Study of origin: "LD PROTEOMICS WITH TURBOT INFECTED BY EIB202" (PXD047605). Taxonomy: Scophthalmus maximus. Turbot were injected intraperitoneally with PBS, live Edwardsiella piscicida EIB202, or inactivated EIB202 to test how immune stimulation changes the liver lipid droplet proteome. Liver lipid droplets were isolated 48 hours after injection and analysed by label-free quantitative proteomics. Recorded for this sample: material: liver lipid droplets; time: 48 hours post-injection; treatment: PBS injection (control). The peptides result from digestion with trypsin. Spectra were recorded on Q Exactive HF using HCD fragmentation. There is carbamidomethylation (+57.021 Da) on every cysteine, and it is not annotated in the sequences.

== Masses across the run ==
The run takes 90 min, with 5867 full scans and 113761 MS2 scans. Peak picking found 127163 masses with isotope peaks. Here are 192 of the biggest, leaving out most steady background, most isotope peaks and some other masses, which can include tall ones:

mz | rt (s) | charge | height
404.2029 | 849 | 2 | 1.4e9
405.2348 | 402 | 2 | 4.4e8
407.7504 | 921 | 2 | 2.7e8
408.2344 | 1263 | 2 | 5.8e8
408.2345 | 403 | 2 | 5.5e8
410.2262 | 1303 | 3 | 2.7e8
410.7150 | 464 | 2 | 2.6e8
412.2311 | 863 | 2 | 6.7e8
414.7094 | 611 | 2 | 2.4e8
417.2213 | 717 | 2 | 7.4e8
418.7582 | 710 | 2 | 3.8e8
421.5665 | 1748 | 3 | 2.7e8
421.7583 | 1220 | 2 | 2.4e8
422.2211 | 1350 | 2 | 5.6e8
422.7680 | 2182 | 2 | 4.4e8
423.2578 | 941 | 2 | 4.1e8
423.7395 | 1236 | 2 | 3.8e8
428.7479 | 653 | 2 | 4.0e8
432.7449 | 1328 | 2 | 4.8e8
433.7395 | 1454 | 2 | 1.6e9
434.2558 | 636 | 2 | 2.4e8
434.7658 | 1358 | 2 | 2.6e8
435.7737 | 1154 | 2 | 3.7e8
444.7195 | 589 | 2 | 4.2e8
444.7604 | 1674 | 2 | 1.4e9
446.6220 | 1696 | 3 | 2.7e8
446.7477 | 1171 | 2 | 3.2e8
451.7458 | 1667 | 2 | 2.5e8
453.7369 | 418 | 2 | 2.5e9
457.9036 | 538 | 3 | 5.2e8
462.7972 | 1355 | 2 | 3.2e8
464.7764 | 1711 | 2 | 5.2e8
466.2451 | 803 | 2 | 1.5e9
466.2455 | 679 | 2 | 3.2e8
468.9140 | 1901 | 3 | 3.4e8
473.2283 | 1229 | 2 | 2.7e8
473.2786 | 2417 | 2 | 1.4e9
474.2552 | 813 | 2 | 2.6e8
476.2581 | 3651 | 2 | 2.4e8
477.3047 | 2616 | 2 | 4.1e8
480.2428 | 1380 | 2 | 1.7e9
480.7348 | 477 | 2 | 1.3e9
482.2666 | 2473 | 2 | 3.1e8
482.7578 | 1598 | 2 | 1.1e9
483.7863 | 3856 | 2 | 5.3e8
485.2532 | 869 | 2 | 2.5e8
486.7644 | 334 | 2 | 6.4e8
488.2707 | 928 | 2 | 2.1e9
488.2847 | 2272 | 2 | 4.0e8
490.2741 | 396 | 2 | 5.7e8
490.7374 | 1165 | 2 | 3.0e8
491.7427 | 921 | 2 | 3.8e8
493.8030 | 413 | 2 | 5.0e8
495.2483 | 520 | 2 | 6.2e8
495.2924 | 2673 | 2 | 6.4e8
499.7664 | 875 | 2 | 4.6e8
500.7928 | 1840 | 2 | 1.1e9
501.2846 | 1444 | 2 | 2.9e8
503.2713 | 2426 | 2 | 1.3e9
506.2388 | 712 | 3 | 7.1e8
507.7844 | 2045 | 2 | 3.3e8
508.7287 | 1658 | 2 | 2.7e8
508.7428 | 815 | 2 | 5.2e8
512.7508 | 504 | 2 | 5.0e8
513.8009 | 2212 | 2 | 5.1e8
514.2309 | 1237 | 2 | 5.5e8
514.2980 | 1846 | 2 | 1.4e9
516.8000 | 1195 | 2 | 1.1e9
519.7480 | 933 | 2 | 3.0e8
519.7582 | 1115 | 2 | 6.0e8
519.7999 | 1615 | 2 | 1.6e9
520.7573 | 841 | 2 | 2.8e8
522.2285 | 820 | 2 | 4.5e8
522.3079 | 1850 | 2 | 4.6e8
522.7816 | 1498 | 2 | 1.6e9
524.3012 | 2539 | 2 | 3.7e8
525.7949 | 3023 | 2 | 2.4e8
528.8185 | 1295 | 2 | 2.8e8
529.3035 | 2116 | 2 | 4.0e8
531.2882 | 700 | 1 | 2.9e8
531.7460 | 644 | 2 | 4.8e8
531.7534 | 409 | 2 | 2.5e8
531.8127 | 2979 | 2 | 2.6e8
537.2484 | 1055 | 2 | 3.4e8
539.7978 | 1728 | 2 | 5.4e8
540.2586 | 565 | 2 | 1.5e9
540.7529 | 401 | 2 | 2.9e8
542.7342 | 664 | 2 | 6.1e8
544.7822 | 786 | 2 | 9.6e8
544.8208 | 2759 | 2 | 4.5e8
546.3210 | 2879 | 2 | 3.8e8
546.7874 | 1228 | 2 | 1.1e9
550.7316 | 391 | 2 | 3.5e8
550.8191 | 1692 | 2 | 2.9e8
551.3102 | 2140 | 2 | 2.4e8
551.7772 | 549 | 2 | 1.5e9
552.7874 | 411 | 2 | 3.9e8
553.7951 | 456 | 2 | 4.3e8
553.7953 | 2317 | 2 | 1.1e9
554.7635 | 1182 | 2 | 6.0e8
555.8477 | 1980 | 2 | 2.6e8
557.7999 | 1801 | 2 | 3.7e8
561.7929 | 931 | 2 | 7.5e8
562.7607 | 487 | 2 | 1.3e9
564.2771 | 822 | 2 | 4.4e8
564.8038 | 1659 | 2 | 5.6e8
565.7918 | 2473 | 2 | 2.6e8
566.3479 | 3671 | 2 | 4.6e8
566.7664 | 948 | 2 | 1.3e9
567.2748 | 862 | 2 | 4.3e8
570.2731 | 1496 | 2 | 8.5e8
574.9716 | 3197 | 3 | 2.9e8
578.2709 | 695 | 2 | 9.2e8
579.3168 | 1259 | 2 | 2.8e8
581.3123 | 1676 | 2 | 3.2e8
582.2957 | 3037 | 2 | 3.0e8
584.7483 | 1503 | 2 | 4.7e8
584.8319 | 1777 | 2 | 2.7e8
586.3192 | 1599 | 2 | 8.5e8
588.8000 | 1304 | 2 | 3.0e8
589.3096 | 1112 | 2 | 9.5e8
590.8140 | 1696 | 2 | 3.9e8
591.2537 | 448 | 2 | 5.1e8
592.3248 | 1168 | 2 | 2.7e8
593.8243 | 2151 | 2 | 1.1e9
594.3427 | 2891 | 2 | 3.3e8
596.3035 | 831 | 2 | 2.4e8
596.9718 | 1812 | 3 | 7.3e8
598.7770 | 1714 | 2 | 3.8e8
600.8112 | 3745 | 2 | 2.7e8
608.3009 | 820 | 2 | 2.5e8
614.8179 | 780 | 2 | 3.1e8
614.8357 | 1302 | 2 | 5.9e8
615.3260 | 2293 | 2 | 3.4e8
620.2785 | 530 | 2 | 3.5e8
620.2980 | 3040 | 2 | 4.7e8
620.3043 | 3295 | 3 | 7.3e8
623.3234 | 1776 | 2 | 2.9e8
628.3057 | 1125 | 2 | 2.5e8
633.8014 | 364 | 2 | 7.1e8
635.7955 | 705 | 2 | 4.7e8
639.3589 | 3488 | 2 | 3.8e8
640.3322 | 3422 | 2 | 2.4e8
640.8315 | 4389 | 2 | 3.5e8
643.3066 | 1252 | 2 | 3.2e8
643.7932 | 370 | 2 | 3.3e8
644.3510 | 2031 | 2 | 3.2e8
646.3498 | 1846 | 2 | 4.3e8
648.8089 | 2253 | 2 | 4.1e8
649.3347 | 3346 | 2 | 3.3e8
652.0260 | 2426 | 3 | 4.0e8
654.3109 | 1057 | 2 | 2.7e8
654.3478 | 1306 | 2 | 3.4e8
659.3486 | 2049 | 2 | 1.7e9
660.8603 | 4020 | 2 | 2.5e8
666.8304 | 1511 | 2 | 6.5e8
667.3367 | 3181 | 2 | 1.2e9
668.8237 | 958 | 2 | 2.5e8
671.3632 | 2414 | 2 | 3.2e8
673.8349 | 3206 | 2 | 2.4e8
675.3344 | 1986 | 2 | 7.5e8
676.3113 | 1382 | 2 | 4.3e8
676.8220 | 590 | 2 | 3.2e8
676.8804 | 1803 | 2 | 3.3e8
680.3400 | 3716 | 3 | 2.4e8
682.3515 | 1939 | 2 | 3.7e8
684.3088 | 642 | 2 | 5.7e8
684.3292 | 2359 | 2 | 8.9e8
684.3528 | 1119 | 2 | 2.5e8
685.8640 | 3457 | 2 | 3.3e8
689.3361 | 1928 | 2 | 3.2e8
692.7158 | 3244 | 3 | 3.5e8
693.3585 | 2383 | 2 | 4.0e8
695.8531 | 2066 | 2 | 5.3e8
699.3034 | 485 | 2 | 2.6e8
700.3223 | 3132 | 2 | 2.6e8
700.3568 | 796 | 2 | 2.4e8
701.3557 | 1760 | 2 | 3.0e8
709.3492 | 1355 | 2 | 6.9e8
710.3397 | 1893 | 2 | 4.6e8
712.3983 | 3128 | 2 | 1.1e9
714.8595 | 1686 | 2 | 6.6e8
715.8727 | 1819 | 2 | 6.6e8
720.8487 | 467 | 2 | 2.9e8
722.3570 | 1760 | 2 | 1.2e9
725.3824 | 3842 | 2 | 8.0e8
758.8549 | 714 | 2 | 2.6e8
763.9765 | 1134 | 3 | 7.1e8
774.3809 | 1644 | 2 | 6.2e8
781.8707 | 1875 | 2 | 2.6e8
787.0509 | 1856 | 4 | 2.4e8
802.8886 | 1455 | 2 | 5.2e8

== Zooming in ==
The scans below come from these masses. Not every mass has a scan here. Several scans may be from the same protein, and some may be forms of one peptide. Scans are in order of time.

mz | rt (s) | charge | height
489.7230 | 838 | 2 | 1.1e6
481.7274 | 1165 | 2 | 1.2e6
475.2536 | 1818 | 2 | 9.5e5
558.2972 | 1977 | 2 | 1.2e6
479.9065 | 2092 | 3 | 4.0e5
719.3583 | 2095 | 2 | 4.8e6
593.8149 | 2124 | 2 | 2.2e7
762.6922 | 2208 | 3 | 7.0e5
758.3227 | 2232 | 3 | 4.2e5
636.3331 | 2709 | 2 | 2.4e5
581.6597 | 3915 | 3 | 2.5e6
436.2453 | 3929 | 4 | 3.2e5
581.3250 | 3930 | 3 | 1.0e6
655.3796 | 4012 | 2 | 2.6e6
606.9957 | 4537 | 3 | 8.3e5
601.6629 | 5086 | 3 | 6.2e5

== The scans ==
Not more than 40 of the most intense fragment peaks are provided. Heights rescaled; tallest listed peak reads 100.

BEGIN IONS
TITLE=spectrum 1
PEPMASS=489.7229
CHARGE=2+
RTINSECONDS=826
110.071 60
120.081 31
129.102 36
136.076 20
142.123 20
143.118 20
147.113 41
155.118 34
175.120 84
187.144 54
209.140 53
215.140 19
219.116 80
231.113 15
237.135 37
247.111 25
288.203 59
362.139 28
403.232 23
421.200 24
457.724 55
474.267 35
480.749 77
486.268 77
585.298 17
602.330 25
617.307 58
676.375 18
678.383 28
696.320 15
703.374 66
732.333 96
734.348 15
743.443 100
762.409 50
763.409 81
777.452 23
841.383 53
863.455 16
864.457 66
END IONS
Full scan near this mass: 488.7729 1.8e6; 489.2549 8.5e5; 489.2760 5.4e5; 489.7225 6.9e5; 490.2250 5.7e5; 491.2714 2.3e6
Annotated peaks: 175.120 -> y(1) +R, 486.268 -> y(4) +PVD, 617.307 -> y(5) +M, 732.333 -> y(6) +D, 247.111 -> b(2) +M(+15.99)V, 362.139 -> b(3) +D, 219.116 -> a(2), 457.724 -> parent-CH4SO++
Sequence: M(+15.99)VDMPVDR [99%]
Protein: Arf-GAP with dual PH domain-containing protein 1-like (F2P81_015000, A0A6A4SLH6)

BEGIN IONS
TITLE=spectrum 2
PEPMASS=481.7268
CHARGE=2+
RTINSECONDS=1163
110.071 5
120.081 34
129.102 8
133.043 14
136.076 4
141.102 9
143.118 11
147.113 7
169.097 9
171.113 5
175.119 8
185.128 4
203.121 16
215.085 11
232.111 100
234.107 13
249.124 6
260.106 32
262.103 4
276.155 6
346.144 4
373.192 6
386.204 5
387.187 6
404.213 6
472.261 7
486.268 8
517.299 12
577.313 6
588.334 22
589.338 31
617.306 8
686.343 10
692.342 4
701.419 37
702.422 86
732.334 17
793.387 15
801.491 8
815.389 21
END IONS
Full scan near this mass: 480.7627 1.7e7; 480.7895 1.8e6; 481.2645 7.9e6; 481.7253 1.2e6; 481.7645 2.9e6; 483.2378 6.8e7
Against scan 1, the neutral mass is about 15.99 Da lighter. Recurring here: that scan's y(1), y(4), y(5) and y(6). Moved by the same mass: that scan's b(3) to 346.144.
Annotated peaks: 175.119 -> y(1) +R, 486.268 -> y(4) +PVD, 617.306 -> y(5) +M, 732.334 -> y(6) +D, 346.144 -> b(3) +MVD, 203.121 -> a(2)
Sequence: MVDMPVDR [90%]
Protein: Arf-GAP with dual PH domain-containing protein 1-like (F2P81_015000, A0A6A4SLH6)
Probable second peptide in the scan: CVIALQEK, charge 2, m/z 480.76; its peaks: 147.113 -> y(1), 260.106 -> b(2), 276.155 -> y(2), 373.192 -> b(3), 404.213 -> y(3), 517.299 -> y(4), 588.334 -> y(5), 701.419 -> y(6)

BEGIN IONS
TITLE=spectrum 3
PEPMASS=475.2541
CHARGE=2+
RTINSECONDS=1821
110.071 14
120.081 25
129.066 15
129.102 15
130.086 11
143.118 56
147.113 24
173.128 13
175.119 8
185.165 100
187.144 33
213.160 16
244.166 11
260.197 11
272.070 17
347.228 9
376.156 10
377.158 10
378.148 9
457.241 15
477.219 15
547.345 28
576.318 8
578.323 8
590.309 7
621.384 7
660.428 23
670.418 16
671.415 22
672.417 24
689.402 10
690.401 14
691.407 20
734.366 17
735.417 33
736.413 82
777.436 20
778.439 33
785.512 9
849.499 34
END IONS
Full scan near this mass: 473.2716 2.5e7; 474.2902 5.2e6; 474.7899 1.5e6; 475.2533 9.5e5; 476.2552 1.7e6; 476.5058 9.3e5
Annotated peaks: 147.113 -> y(1) +K, 260.197 -> y(2) +L, 347.228 -> y(3) +S, 547.345 -> y(5) +SL, 660.428 -> y(6) +I, 129.102 -> y(1)-H2O, 130.086 -> y(1)-NH3, 272.070 -> b(2)-H2O
Sequence: ECISLSLK [90%]
Protein: Tripartite motif-containing protein 35-like (LOC118317203, A0A8D3CPC9)

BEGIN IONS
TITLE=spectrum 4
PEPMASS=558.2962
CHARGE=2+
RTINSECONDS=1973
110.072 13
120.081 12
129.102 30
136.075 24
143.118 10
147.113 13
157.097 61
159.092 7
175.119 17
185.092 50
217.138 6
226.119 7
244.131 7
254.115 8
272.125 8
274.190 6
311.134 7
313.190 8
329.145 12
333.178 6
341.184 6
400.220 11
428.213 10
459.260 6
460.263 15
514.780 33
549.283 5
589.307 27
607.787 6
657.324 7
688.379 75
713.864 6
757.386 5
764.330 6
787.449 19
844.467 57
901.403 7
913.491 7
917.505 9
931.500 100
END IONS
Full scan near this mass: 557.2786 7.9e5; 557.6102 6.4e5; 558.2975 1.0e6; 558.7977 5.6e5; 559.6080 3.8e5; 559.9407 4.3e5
Annotated peaks: 175.119 -> y(1) +R, 274.190 -> y(2) +V, 460.263 -> y(3) +W, 589.307 -> y(4) +E, 688.379 -> y(5) +V, 787.449 -> y(6) +V, 844.467 -> y(7) +G, 931.500 -> y(8) +S, 514.780 -> y(9)++ +P, 185.092 -> b(2) +SP, 272.125 -> b(3) +S, 329.145 -> b(4) +G, 428.213 -> b(5) +V, 913.491 -> y(8)-H2O, 254.115 -> b(3)-H2O, 311.134 -> b(4)-H2O, 157.097 -> a(2), 244.131 -> a(3), 400.220 -> a(5), 341.184 -> internal-PSGV, 159.092 -> imm W
Sequence: SPSGVVEWVR [99%]
Protein: Putative mitochondrial import receptor subunit TOM6-like (tomm6, A0A2U9BG72)

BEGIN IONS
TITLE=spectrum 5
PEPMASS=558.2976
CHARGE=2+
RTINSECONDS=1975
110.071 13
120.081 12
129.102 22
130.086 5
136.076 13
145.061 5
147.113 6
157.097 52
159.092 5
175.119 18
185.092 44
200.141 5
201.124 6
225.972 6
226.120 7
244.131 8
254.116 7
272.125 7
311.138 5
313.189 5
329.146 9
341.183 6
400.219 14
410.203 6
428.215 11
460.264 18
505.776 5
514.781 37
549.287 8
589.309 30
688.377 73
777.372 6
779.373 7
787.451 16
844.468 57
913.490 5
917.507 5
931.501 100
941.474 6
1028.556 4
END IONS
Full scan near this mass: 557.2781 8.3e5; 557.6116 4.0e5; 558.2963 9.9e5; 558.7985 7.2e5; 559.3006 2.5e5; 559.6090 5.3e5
Same precursor as scan 4 and at about the same time. Shared peaks include that scan's y(1), y(3), y(4), y(5), y(6), y(7), y(8) and y(9)++.
Annotated peaks: 175.119 -> y(1) +R, 460.264 -> y(3) +WV, 589.309 -> y(4) +E, 688.377 -> y(5) +V, 787.451 -> y(6) +V, 844.468 -> y(7) +G, 931.501 -> y(8) +S, 1028.556 -> y(9) +P, 514.781 -> y(9)++, 185.092 -> b(2) +SP, 272.125 -> b(3) +S, 329.146 -> b(4) +G, 428.215 -> b(5) +V, 941.474 -> b(9), 913.490 -> y(8)-H2O, 505.776 -> y(9)-H2O++, 254.116 -> b(3)-H2O, 311.138 -> b(4)-H2O, 410.203 -> b(5)-H2O, 157.097 -> a(2), 244.131 -> a(3), 400.219 -> a(5), 549.287 -> parent-H2O++, 145.061 -> internal-SG, 341.183 -> internal-PSGV, 159.092 -> imm W
Sequence: SPSGVVEWVR [99%]
Protein: Putative mitochondrial import receptor subunit TOM6-like (tomm6, A0A2U9BG72)

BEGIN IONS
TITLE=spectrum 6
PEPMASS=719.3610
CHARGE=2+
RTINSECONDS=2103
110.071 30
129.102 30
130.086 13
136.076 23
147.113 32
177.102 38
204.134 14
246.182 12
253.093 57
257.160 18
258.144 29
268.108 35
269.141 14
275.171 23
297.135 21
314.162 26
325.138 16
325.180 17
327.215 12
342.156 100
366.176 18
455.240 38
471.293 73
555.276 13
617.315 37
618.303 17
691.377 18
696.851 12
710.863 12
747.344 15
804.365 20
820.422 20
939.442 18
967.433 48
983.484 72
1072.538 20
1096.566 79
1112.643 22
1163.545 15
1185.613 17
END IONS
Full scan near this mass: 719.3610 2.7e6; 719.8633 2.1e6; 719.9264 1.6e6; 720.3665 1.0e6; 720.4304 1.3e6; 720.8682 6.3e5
Annotated peaks: 147.113 -> y(1) +K, 204.134 -> y(2) +G, 555.276 -> y(5) +STY, 1072.538 -> y(9), 1185.613 -> y(10) +I, 253.093 -> b(2) +DH, 366.176 -> b(3) +I, 129.102 -> y(1)-H2O, 130.086 -> y(1)-NH3, 110.071 -> imm H, 136.076 -> imm Y
Sequence: DHIQEIFSTYGK [90%]
Protein: Arf-GAP with dual PH domain-containing protein 1-like (F2P81_015000, A0A6A4SLH6)

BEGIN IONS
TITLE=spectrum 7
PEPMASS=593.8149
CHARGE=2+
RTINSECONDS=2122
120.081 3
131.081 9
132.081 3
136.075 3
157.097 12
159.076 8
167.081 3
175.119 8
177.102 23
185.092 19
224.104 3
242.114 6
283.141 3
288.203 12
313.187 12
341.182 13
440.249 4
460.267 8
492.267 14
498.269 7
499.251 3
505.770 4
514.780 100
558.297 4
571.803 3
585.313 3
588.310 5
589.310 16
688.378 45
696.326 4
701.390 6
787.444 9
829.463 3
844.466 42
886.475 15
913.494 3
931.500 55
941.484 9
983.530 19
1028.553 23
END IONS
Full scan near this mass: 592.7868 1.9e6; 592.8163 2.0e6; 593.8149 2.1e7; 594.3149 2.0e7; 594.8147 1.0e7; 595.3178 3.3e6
Against scan 5, the neutral mass is about 71.03 Da heavier. Shared peaks include scan 5's y(3), y(4), y(5), y(6), y(7), y(8), y(9) and y(9)++. Moved by the same mass: that scan's b(5) to 499.251 (b(6) here).
Annotated peaks: 175.119 -> y(1) +R, 460.267 -> y(3) +WV, 589.310 -> y(4) +E, 688.378 -> y(5) +V, 787.444 -> y(6) +V, 844.466 -> y(7) +G, 931.500 -> y(8) +S, 1028.553 -> y(9) +P, 514.780 -> y(9)++, 558.297 -> y(10)++ +S, 159.076 -> b(2) +AS, 499.251 -> b(6), 913.494 -> y(8)-H2O, 505.770 -> y(9)-H2O++, 131.081 -> a(2), 157.097 -> internal-GV, 167.081 -> internal-SP-H2O, 185.092 -> internal-SP, 224.104 -> internal-PSG-H2O, 242.114 -> internal-PSG, 341.182 -> internal-PSGV, 440.249 -> internal-PSGVV
Sequence: ASPSGVVEWVR [99%]
Protein: Putative mitochondrial import receptor subunit TOM6-like (tomm6, A0A2U9BG72)

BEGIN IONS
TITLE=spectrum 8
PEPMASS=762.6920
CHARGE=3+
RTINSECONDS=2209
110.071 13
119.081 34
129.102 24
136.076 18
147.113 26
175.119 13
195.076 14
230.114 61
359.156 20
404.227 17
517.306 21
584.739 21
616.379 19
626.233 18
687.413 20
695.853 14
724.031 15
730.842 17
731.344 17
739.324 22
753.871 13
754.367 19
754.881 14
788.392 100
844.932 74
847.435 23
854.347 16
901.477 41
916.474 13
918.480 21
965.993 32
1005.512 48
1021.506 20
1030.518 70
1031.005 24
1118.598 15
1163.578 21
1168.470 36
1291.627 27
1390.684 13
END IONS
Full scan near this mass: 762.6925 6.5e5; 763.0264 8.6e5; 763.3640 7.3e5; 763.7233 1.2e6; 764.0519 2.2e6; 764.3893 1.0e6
Annotated peaks: 175.119 -> y(1) +R, 404.227 -> y(3) +TQ, 517.306 -> y(4) +L, 616.379 -> y(5) +V, 687.413 -> y(6) +A, 847.435 -> y(7) +C, 918.480 -> y(8) +A, 1005.512 -> y(9) +S, 1118.598 -> y(10) +I, 626.233 -> b(6), 739.324 -> b(7) +I, 854.347 -> b(8) +D, 1168.470 -> b(11) +GQE, 584.739 -> b(11)++, 110.071 -> imm H
Sequence: HMDGGQIDGQEISACAVLTQR [99%]
Protein: Arf-GAP with dual PH domain-containing protein 1-like (F2P81_015000, A0A6A4SLH6)

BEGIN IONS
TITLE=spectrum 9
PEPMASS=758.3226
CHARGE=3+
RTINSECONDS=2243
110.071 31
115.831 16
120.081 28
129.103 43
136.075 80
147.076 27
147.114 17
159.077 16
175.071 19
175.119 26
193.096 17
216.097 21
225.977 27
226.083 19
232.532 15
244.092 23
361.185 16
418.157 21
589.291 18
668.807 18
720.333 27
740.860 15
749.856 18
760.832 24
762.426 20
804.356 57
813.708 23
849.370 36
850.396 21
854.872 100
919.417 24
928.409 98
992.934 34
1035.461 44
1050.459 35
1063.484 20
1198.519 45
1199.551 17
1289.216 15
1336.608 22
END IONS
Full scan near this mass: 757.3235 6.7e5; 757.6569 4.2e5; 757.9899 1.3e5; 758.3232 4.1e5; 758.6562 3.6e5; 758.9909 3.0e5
Annotated peaks: 175.119 -> y(1) +R, 361.185 -> y(3) +GE, 589.291 -> y(5) +EV, 720.333 -> y(6) +M, 849.370 -> y(7) +E, 1035.461 -> y(8) +W, 1198.519 -> y(9) +Y, 760.832 -> y(12)++ +GQH, 804.356 -> y(13)++ +S, 854.872 -> y(14)++ +T, 928.409 -> y(15)++ +F, 992.934 -> y(16)++ +E, 175.071 -> b(2) +SS, 418.157 -> b(4) +NE, 147.076 -> a(2), 216.097 -> internal-NE-CO, 226.083 -> internal-NE-H2O, 244.092 -> internal-NE, 110.071 -> imm H, 120.081 -> imm F, 136.075 -> imm Y
Sequence: SSNEFTSGQHYWEMEVGER [99%]
Protein: Tripartite motif-containing protein 35-like (LOC118317203, A0A8D3CPC9)

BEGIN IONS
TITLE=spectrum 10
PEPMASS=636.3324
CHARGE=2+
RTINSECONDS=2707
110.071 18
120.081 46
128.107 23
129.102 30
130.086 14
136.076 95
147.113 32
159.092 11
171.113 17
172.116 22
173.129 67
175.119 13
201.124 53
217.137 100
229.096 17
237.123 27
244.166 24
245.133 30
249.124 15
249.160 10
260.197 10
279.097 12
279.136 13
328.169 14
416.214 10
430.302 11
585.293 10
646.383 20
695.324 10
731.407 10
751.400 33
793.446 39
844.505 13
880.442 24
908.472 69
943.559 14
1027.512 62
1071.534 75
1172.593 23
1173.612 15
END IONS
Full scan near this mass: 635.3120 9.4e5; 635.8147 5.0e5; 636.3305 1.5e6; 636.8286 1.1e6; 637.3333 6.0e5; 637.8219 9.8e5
Annotated peaks: 147.113 -> y(1) +K, 260.197 -> y(2) +I, 430.302 -> y(4) +AV, 646.383 -> y(6) +TD, 793.446 -> y(7) +F, 908.472 -> y(8) +D, 1071.534 -> y(9) +Y, 1172.593 -> y(10) +T, 201.124 -> b(2) +VT, 129.102 -> y(1)-H2O, 130.086 -> y(1)-NH3, 173.129 -> a(2), 171.113 -> internal-AV, 249.124 -> internal-FT, 279.097 -> internal-YD, 120.081 -> imm F, 136.076 -> imm Y
Sequence: VTYDFTDAVIK [99%]
Protein: Protein-serine/threonine kinase (SMAX5B_018207, A0A2U9CBT0)

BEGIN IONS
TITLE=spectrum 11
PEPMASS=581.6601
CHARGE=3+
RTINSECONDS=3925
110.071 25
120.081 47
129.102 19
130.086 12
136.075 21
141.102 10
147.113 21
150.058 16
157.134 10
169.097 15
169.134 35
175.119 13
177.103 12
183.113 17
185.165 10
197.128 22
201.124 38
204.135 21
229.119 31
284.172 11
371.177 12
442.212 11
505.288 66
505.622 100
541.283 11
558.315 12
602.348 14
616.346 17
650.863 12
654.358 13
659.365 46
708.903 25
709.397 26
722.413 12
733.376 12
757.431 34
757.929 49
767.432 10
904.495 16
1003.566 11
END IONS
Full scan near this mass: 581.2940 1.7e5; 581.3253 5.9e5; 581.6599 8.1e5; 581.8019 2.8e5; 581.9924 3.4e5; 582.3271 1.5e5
Annotated peaks: 147.113 -> y(1) +K, 284.172 -> y(2) +H, 654.358 -> y(5) +LQE, 904.495 -> y(7) +HL, 1003.566 -> y(8) +V, 602.348 -> y(10)++ +SI, 659.365 -> y(11)++ +N, 708.903 -> y(12)++ +V, 757.431 -> y(13)++ +P, 505.288 -> y(13)+++, 229.119 -> b(2) +LD, 129.102 -> y(1)-H2O, 130.086 -> y(1)-NH3, 650.863 -> y(11)-NH3++, 201.124 -> a(2), 110.071 -> imm H, 505.622 -> y(13)+++ isotope, 757.929 -> y(13)++ isotope
Sequence: LDPVNSIVHLLQEHK isolated at M+1 [99%]
Protein: Zinc finger CCCH-type containing 7B (ZC3H7B, A0A8D2ZYC0)

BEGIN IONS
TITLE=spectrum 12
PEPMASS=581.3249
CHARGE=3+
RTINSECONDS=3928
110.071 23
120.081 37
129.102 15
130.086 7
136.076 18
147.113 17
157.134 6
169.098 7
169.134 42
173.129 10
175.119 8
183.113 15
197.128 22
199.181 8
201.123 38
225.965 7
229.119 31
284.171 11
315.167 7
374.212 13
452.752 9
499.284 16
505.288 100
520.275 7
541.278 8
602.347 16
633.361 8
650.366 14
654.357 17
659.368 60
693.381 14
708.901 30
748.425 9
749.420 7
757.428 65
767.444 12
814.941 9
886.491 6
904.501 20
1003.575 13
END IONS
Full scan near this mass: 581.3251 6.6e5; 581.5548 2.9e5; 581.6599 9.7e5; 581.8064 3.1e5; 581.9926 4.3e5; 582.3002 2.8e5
Annotated peaks: 147.113 -> y(1) +K, 284.171 -> y(2) +H, 541.278 -> y(4) +QE, 654.357 -> y(5) +L, 767.444 -> y(6) +L, 904.501 -> y(7) +H, 452.752 -> y(7)++, 1003.575 -> y(8) +V, 602.347 -> y(10)++ +SI, 659.368 -> y(11)++ +N, 708.901 -> y(12)++ +V, 757.428 -> y(13)++ +P, 505.288 -> y(13)+++, 814.941 -> y(14)++ +D, 229.119 -> b(2) +LD, 129.102 -> y(1)-H2O, 130.086 -> y(1)-NH3, 886.491 -> y(7)-H2O, 650.366 -> y(11)-H2O++, 748.425 -> y(13)-H2O++, 201.123 -> a(2), 169.134 -> internal-PV-CO, 197.128 -> internal-PV, 315.167 -> internal-NSI, 110.071 -> imm H
Sequence: LDPVNSIVHLLQEHK [99%]
Protein: Zinc finger CCCH-type containing 7B (ZC3H7B, A0A8D2ZYC0)

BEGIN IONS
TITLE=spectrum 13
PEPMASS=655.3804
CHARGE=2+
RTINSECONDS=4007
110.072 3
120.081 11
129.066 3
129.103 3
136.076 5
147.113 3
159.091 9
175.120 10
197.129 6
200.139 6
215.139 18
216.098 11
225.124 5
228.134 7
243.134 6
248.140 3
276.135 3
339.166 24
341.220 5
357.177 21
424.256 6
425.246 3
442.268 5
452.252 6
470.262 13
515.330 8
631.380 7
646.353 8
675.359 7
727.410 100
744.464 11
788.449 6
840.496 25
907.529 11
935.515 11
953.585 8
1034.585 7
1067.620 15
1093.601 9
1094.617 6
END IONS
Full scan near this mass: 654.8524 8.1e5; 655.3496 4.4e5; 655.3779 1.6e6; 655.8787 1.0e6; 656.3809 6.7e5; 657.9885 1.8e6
Annotated peaks: 175.120 -> y(1) +R, 515.330 -> y(4) +NLL, 727.410 -> y(6) +PD, 840.496 -> y(7) +L, 953.585 -> y(8) +L, 1067.620 -> y(9) +N, 243.134 -> b(2) +EI, 357.177 -> b(3) +N, 470.262 -> b(4) +L, 225.124 -> b(2)-H2O, 339.166 -> b(3)-H2O, 452.252 -> b(4)-H2O, 215.139 -> a(2), 442.268 -> a(4), 200.139 -> internal-IN-CO, 228.134 -> internal-IN, 341.220 -> internal-INL
Sequence: EINLLPDNLLR [99%]
Protein: Protein-serine/threonine kinase (SMAX5B_018207, A0A2U9CBT0)
Probable second peptide in the scan: QFVFLMQLQR, charge 2, m/z 655.35; its peaks: 276.135 -> b(2), 675.359 -> y(5), 788.449 -> y(6), 935.515 -> y(7), 1034.585 -> y(8)

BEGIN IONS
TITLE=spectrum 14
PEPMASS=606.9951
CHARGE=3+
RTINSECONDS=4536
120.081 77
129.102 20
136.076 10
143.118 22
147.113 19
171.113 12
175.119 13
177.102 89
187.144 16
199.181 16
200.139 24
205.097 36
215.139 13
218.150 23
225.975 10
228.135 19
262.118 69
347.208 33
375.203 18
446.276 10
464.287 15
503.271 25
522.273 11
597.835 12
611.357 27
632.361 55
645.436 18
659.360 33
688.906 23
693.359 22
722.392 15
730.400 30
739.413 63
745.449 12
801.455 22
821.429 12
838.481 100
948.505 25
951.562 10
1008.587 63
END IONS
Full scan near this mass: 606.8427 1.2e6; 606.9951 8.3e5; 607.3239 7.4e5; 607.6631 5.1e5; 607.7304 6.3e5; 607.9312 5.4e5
Annotated peaks: 175.119 -> y(1) +R, 503.271 -> y(4) +WAA, 659.360 -> y(6) +GV, 730.400 -> y(7) +A, 948.505 -> y(9) +FA, 228.135 -> b(2) +NL, 200.139 -> a(2), 120.081 -> imm F
Sequence: NLLVNM(+15.99)GLFAAGVWAAR [90%]
Protein: Putative mitochondrial import receptor subunit TOM6-like (tomm6, A0A2U9BG72)
Probable second peptide in the scan: GFGLVQFFVAK, charge 2, m/z 606.84; its peaks: 147.113 -> y(1), 205.097 -> b(2), 218.150 -> y(2), 262.118 -> b(3), 375.203 -> b(4), 464.287 -> y(4), 611.357 -> y(5), 739.413 -> y(6), 838.481 -> y(7), 951.562 -> y(8), 1008.587 -> y(9)

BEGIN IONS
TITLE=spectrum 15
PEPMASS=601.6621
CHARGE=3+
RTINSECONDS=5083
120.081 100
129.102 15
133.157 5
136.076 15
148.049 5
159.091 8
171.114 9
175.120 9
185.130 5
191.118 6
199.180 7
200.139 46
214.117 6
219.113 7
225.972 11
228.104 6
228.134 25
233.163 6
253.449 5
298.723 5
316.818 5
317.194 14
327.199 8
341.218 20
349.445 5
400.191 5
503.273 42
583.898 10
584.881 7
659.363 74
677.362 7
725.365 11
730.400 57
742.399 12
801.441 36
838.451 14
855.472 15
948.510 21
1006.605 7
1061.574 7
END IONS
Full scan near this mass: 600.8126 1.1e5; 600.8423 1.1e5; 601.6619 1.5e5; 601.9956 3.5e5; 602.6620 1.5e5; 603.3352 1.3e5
Relative to scan 14, this peptide measures about 16.00 Da lighter. The peaks in common include scan 14's b(2), y(1), y(4), y(6), y(7) and y(9).
Annotated peaks: 175.120 -> y(1) +R, 317.194 -> y(3) +AA, 503.273 -> y(4) +W, 659.363 -> y(6) +GV, 730.400 -> y(7) +A, 801.441 -> y(8) +A, 948.510 -> y(9) +F, 1061.574 -> y(10) +L, 228.134 -> b(2) +NL, 341.218 -> b(3) +L, 742.399 -> b(7), 855.472 -> b(8) +L, 725.365 -> b(7)-NH3, 838.451 -> b(8)-NH3, 200.139 -> a(2), 171.114 -> internal-GL, 191.118 -> internal-FA-CO, 214.117 -> internal-VN, 219.113 -> internal-FA, 120.081 -> imm F, 159.091 -> imm W
Sequence: NLLVNMGLFAAGVWAAR [99%]
Protein: Putative mitochondrial import receptor subunit TOM6-like (tomm6, A0A2U9BG72)

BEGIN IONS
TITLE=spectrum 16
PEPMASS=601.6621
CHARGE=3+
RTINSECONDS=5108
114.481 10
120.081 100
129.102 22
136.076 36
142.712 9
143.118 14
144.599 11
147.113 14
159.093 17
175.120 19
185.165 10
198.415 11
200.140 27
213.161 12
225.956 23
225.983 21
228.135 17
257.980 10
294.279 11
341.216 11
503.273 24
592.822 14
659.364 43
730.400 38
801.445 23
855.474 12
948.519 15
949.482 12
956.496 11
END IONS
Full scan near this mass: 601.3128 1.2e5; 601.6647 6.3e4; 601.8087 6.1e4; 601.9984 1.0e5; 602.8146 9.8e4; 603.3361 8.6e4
The same precursor as scan 15 and at about the same time. The peaks in common include that scan's b(3), b(8), y(1), y(4), y(6), y(7), y(8) and y(9).
Annotated peaks: 175.120 -> y(1) +R, 503.273 -> y(4) +WAA, 659.364 -> y(6) +GV, 730.400 -> y(7) +A, 801.445 -> y(8) +A, 948.519 -> y(9) +F, 228.135 -> b(2) +NL, 341.216 -> b(3) +L, 855.474 -> b(8), 200.140 -> a(2), 185.165 -> internal-LV-CO, 213.161 -> internal-LV, 120.081 -> imm F, 159.093 -> imm W
Sequence: NLLVNMGLFAAGVWAAR [99%]
Protein: Putative mitochondrial import receptor subunit TOM6-like (tomm6, A0A2U9BG72)

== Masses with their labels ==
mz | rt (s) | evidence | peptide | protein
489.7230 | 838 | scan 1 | M(+15.99)VDMPVDR | Arf-GAP with dual PH domain-containing protein 1-like (A0A6A4SLH6)
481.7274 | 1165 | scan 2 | MVDMPVDR | Arf-GAP with dual PH domain-containing protein 1-like (A0A6A4SLH6)
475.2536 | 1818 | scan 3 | ECISLSLK | Tripartite motif-containing protein 35-like (A0A8D3CPC9)
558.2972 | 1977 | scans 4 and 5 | SPSGVVEWVR | tomm6
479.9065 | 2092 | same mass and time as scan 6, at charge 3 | DHIQEIFSTYGK | Arf-GAP with dual PH domain-containing protein 1-like (A0A6A4SLH6)
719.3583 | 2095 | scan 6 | DHIQEIFSTYGK | Arf-GAP with dual PH domain-containing protein 1-like (A0A6A4SLH6)
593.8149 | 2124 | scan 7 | ASPSGVVEWVR | tomm6
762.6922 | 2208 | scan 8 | HMDGGQIDGQEISACAVLTQR | Arf-GAP with dual PH domain-containing protein 1-like (A0A6A4SLH6)
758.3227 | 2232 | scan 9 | SSNEFTSGQHYWEMEVGER | Tripartite motif-containing protein 35-like (A0A8D3CPC9)
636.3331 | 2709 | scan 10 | VTYDFTDAVIK | Protein-serine/threonine kinase (A0A2U9CBT0)
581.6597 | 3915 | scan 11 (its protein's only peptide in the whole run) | LDPVNSIVHLLQEHK isolated at M+1 | ZC3H7B (rests on one peptide)
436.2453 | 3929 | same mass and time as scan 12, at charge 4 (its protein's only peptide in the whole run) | LDPVNSIVHLLQEHK | ZC3H7B (rests on one peptide)
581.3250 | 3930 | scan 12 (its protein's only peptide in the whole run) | LDPVNSIVHLLQEHK | ZC3H7B (rests on one peptide)
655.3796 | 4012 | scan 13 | EINLLPDNLLR | Protein-serine/threonine kinase (A0A2U9CBT0)
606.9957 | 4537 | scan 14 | NLLVNM(+15.99)GLFAAGVWAAR | tomm6
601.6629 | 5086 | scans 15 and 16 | NLLVNMGLFAAGVWAAR | tomm6

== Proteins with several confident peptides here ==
- Scans 1, 2, 6 and 8: 3 peptides of Arf-GAP with dual PH domain-containing protein 1-like (F2P81_015000, A0A6A4SLH6). These scans cover residues 172-183, 186-193 and 219-239 of its 601 residues.
- Scans 3 and 9: 2 peptides of Tripartite motif-containing protein 35-like (LOC118317203, A0A8D3CPC9). These scans cover residues 44-51 and 611-629 of its 721 residues.
- Scans 4, 5, 7, 14, 15 and 16: 3 peptides of Putative mitochondrial import receptor subunit TOM6-like (tomm6, A0A2U9BG72). These scans cover residues 9-19 and 34-50 of its 64 residues.
- Scans 10 and 13: 2 peptides of Protein-serine/threonine kinase (SMAX5B_018207, A0A2U9CBT0). These scans cover residues 64-74 and 105-115 of its 407 residues.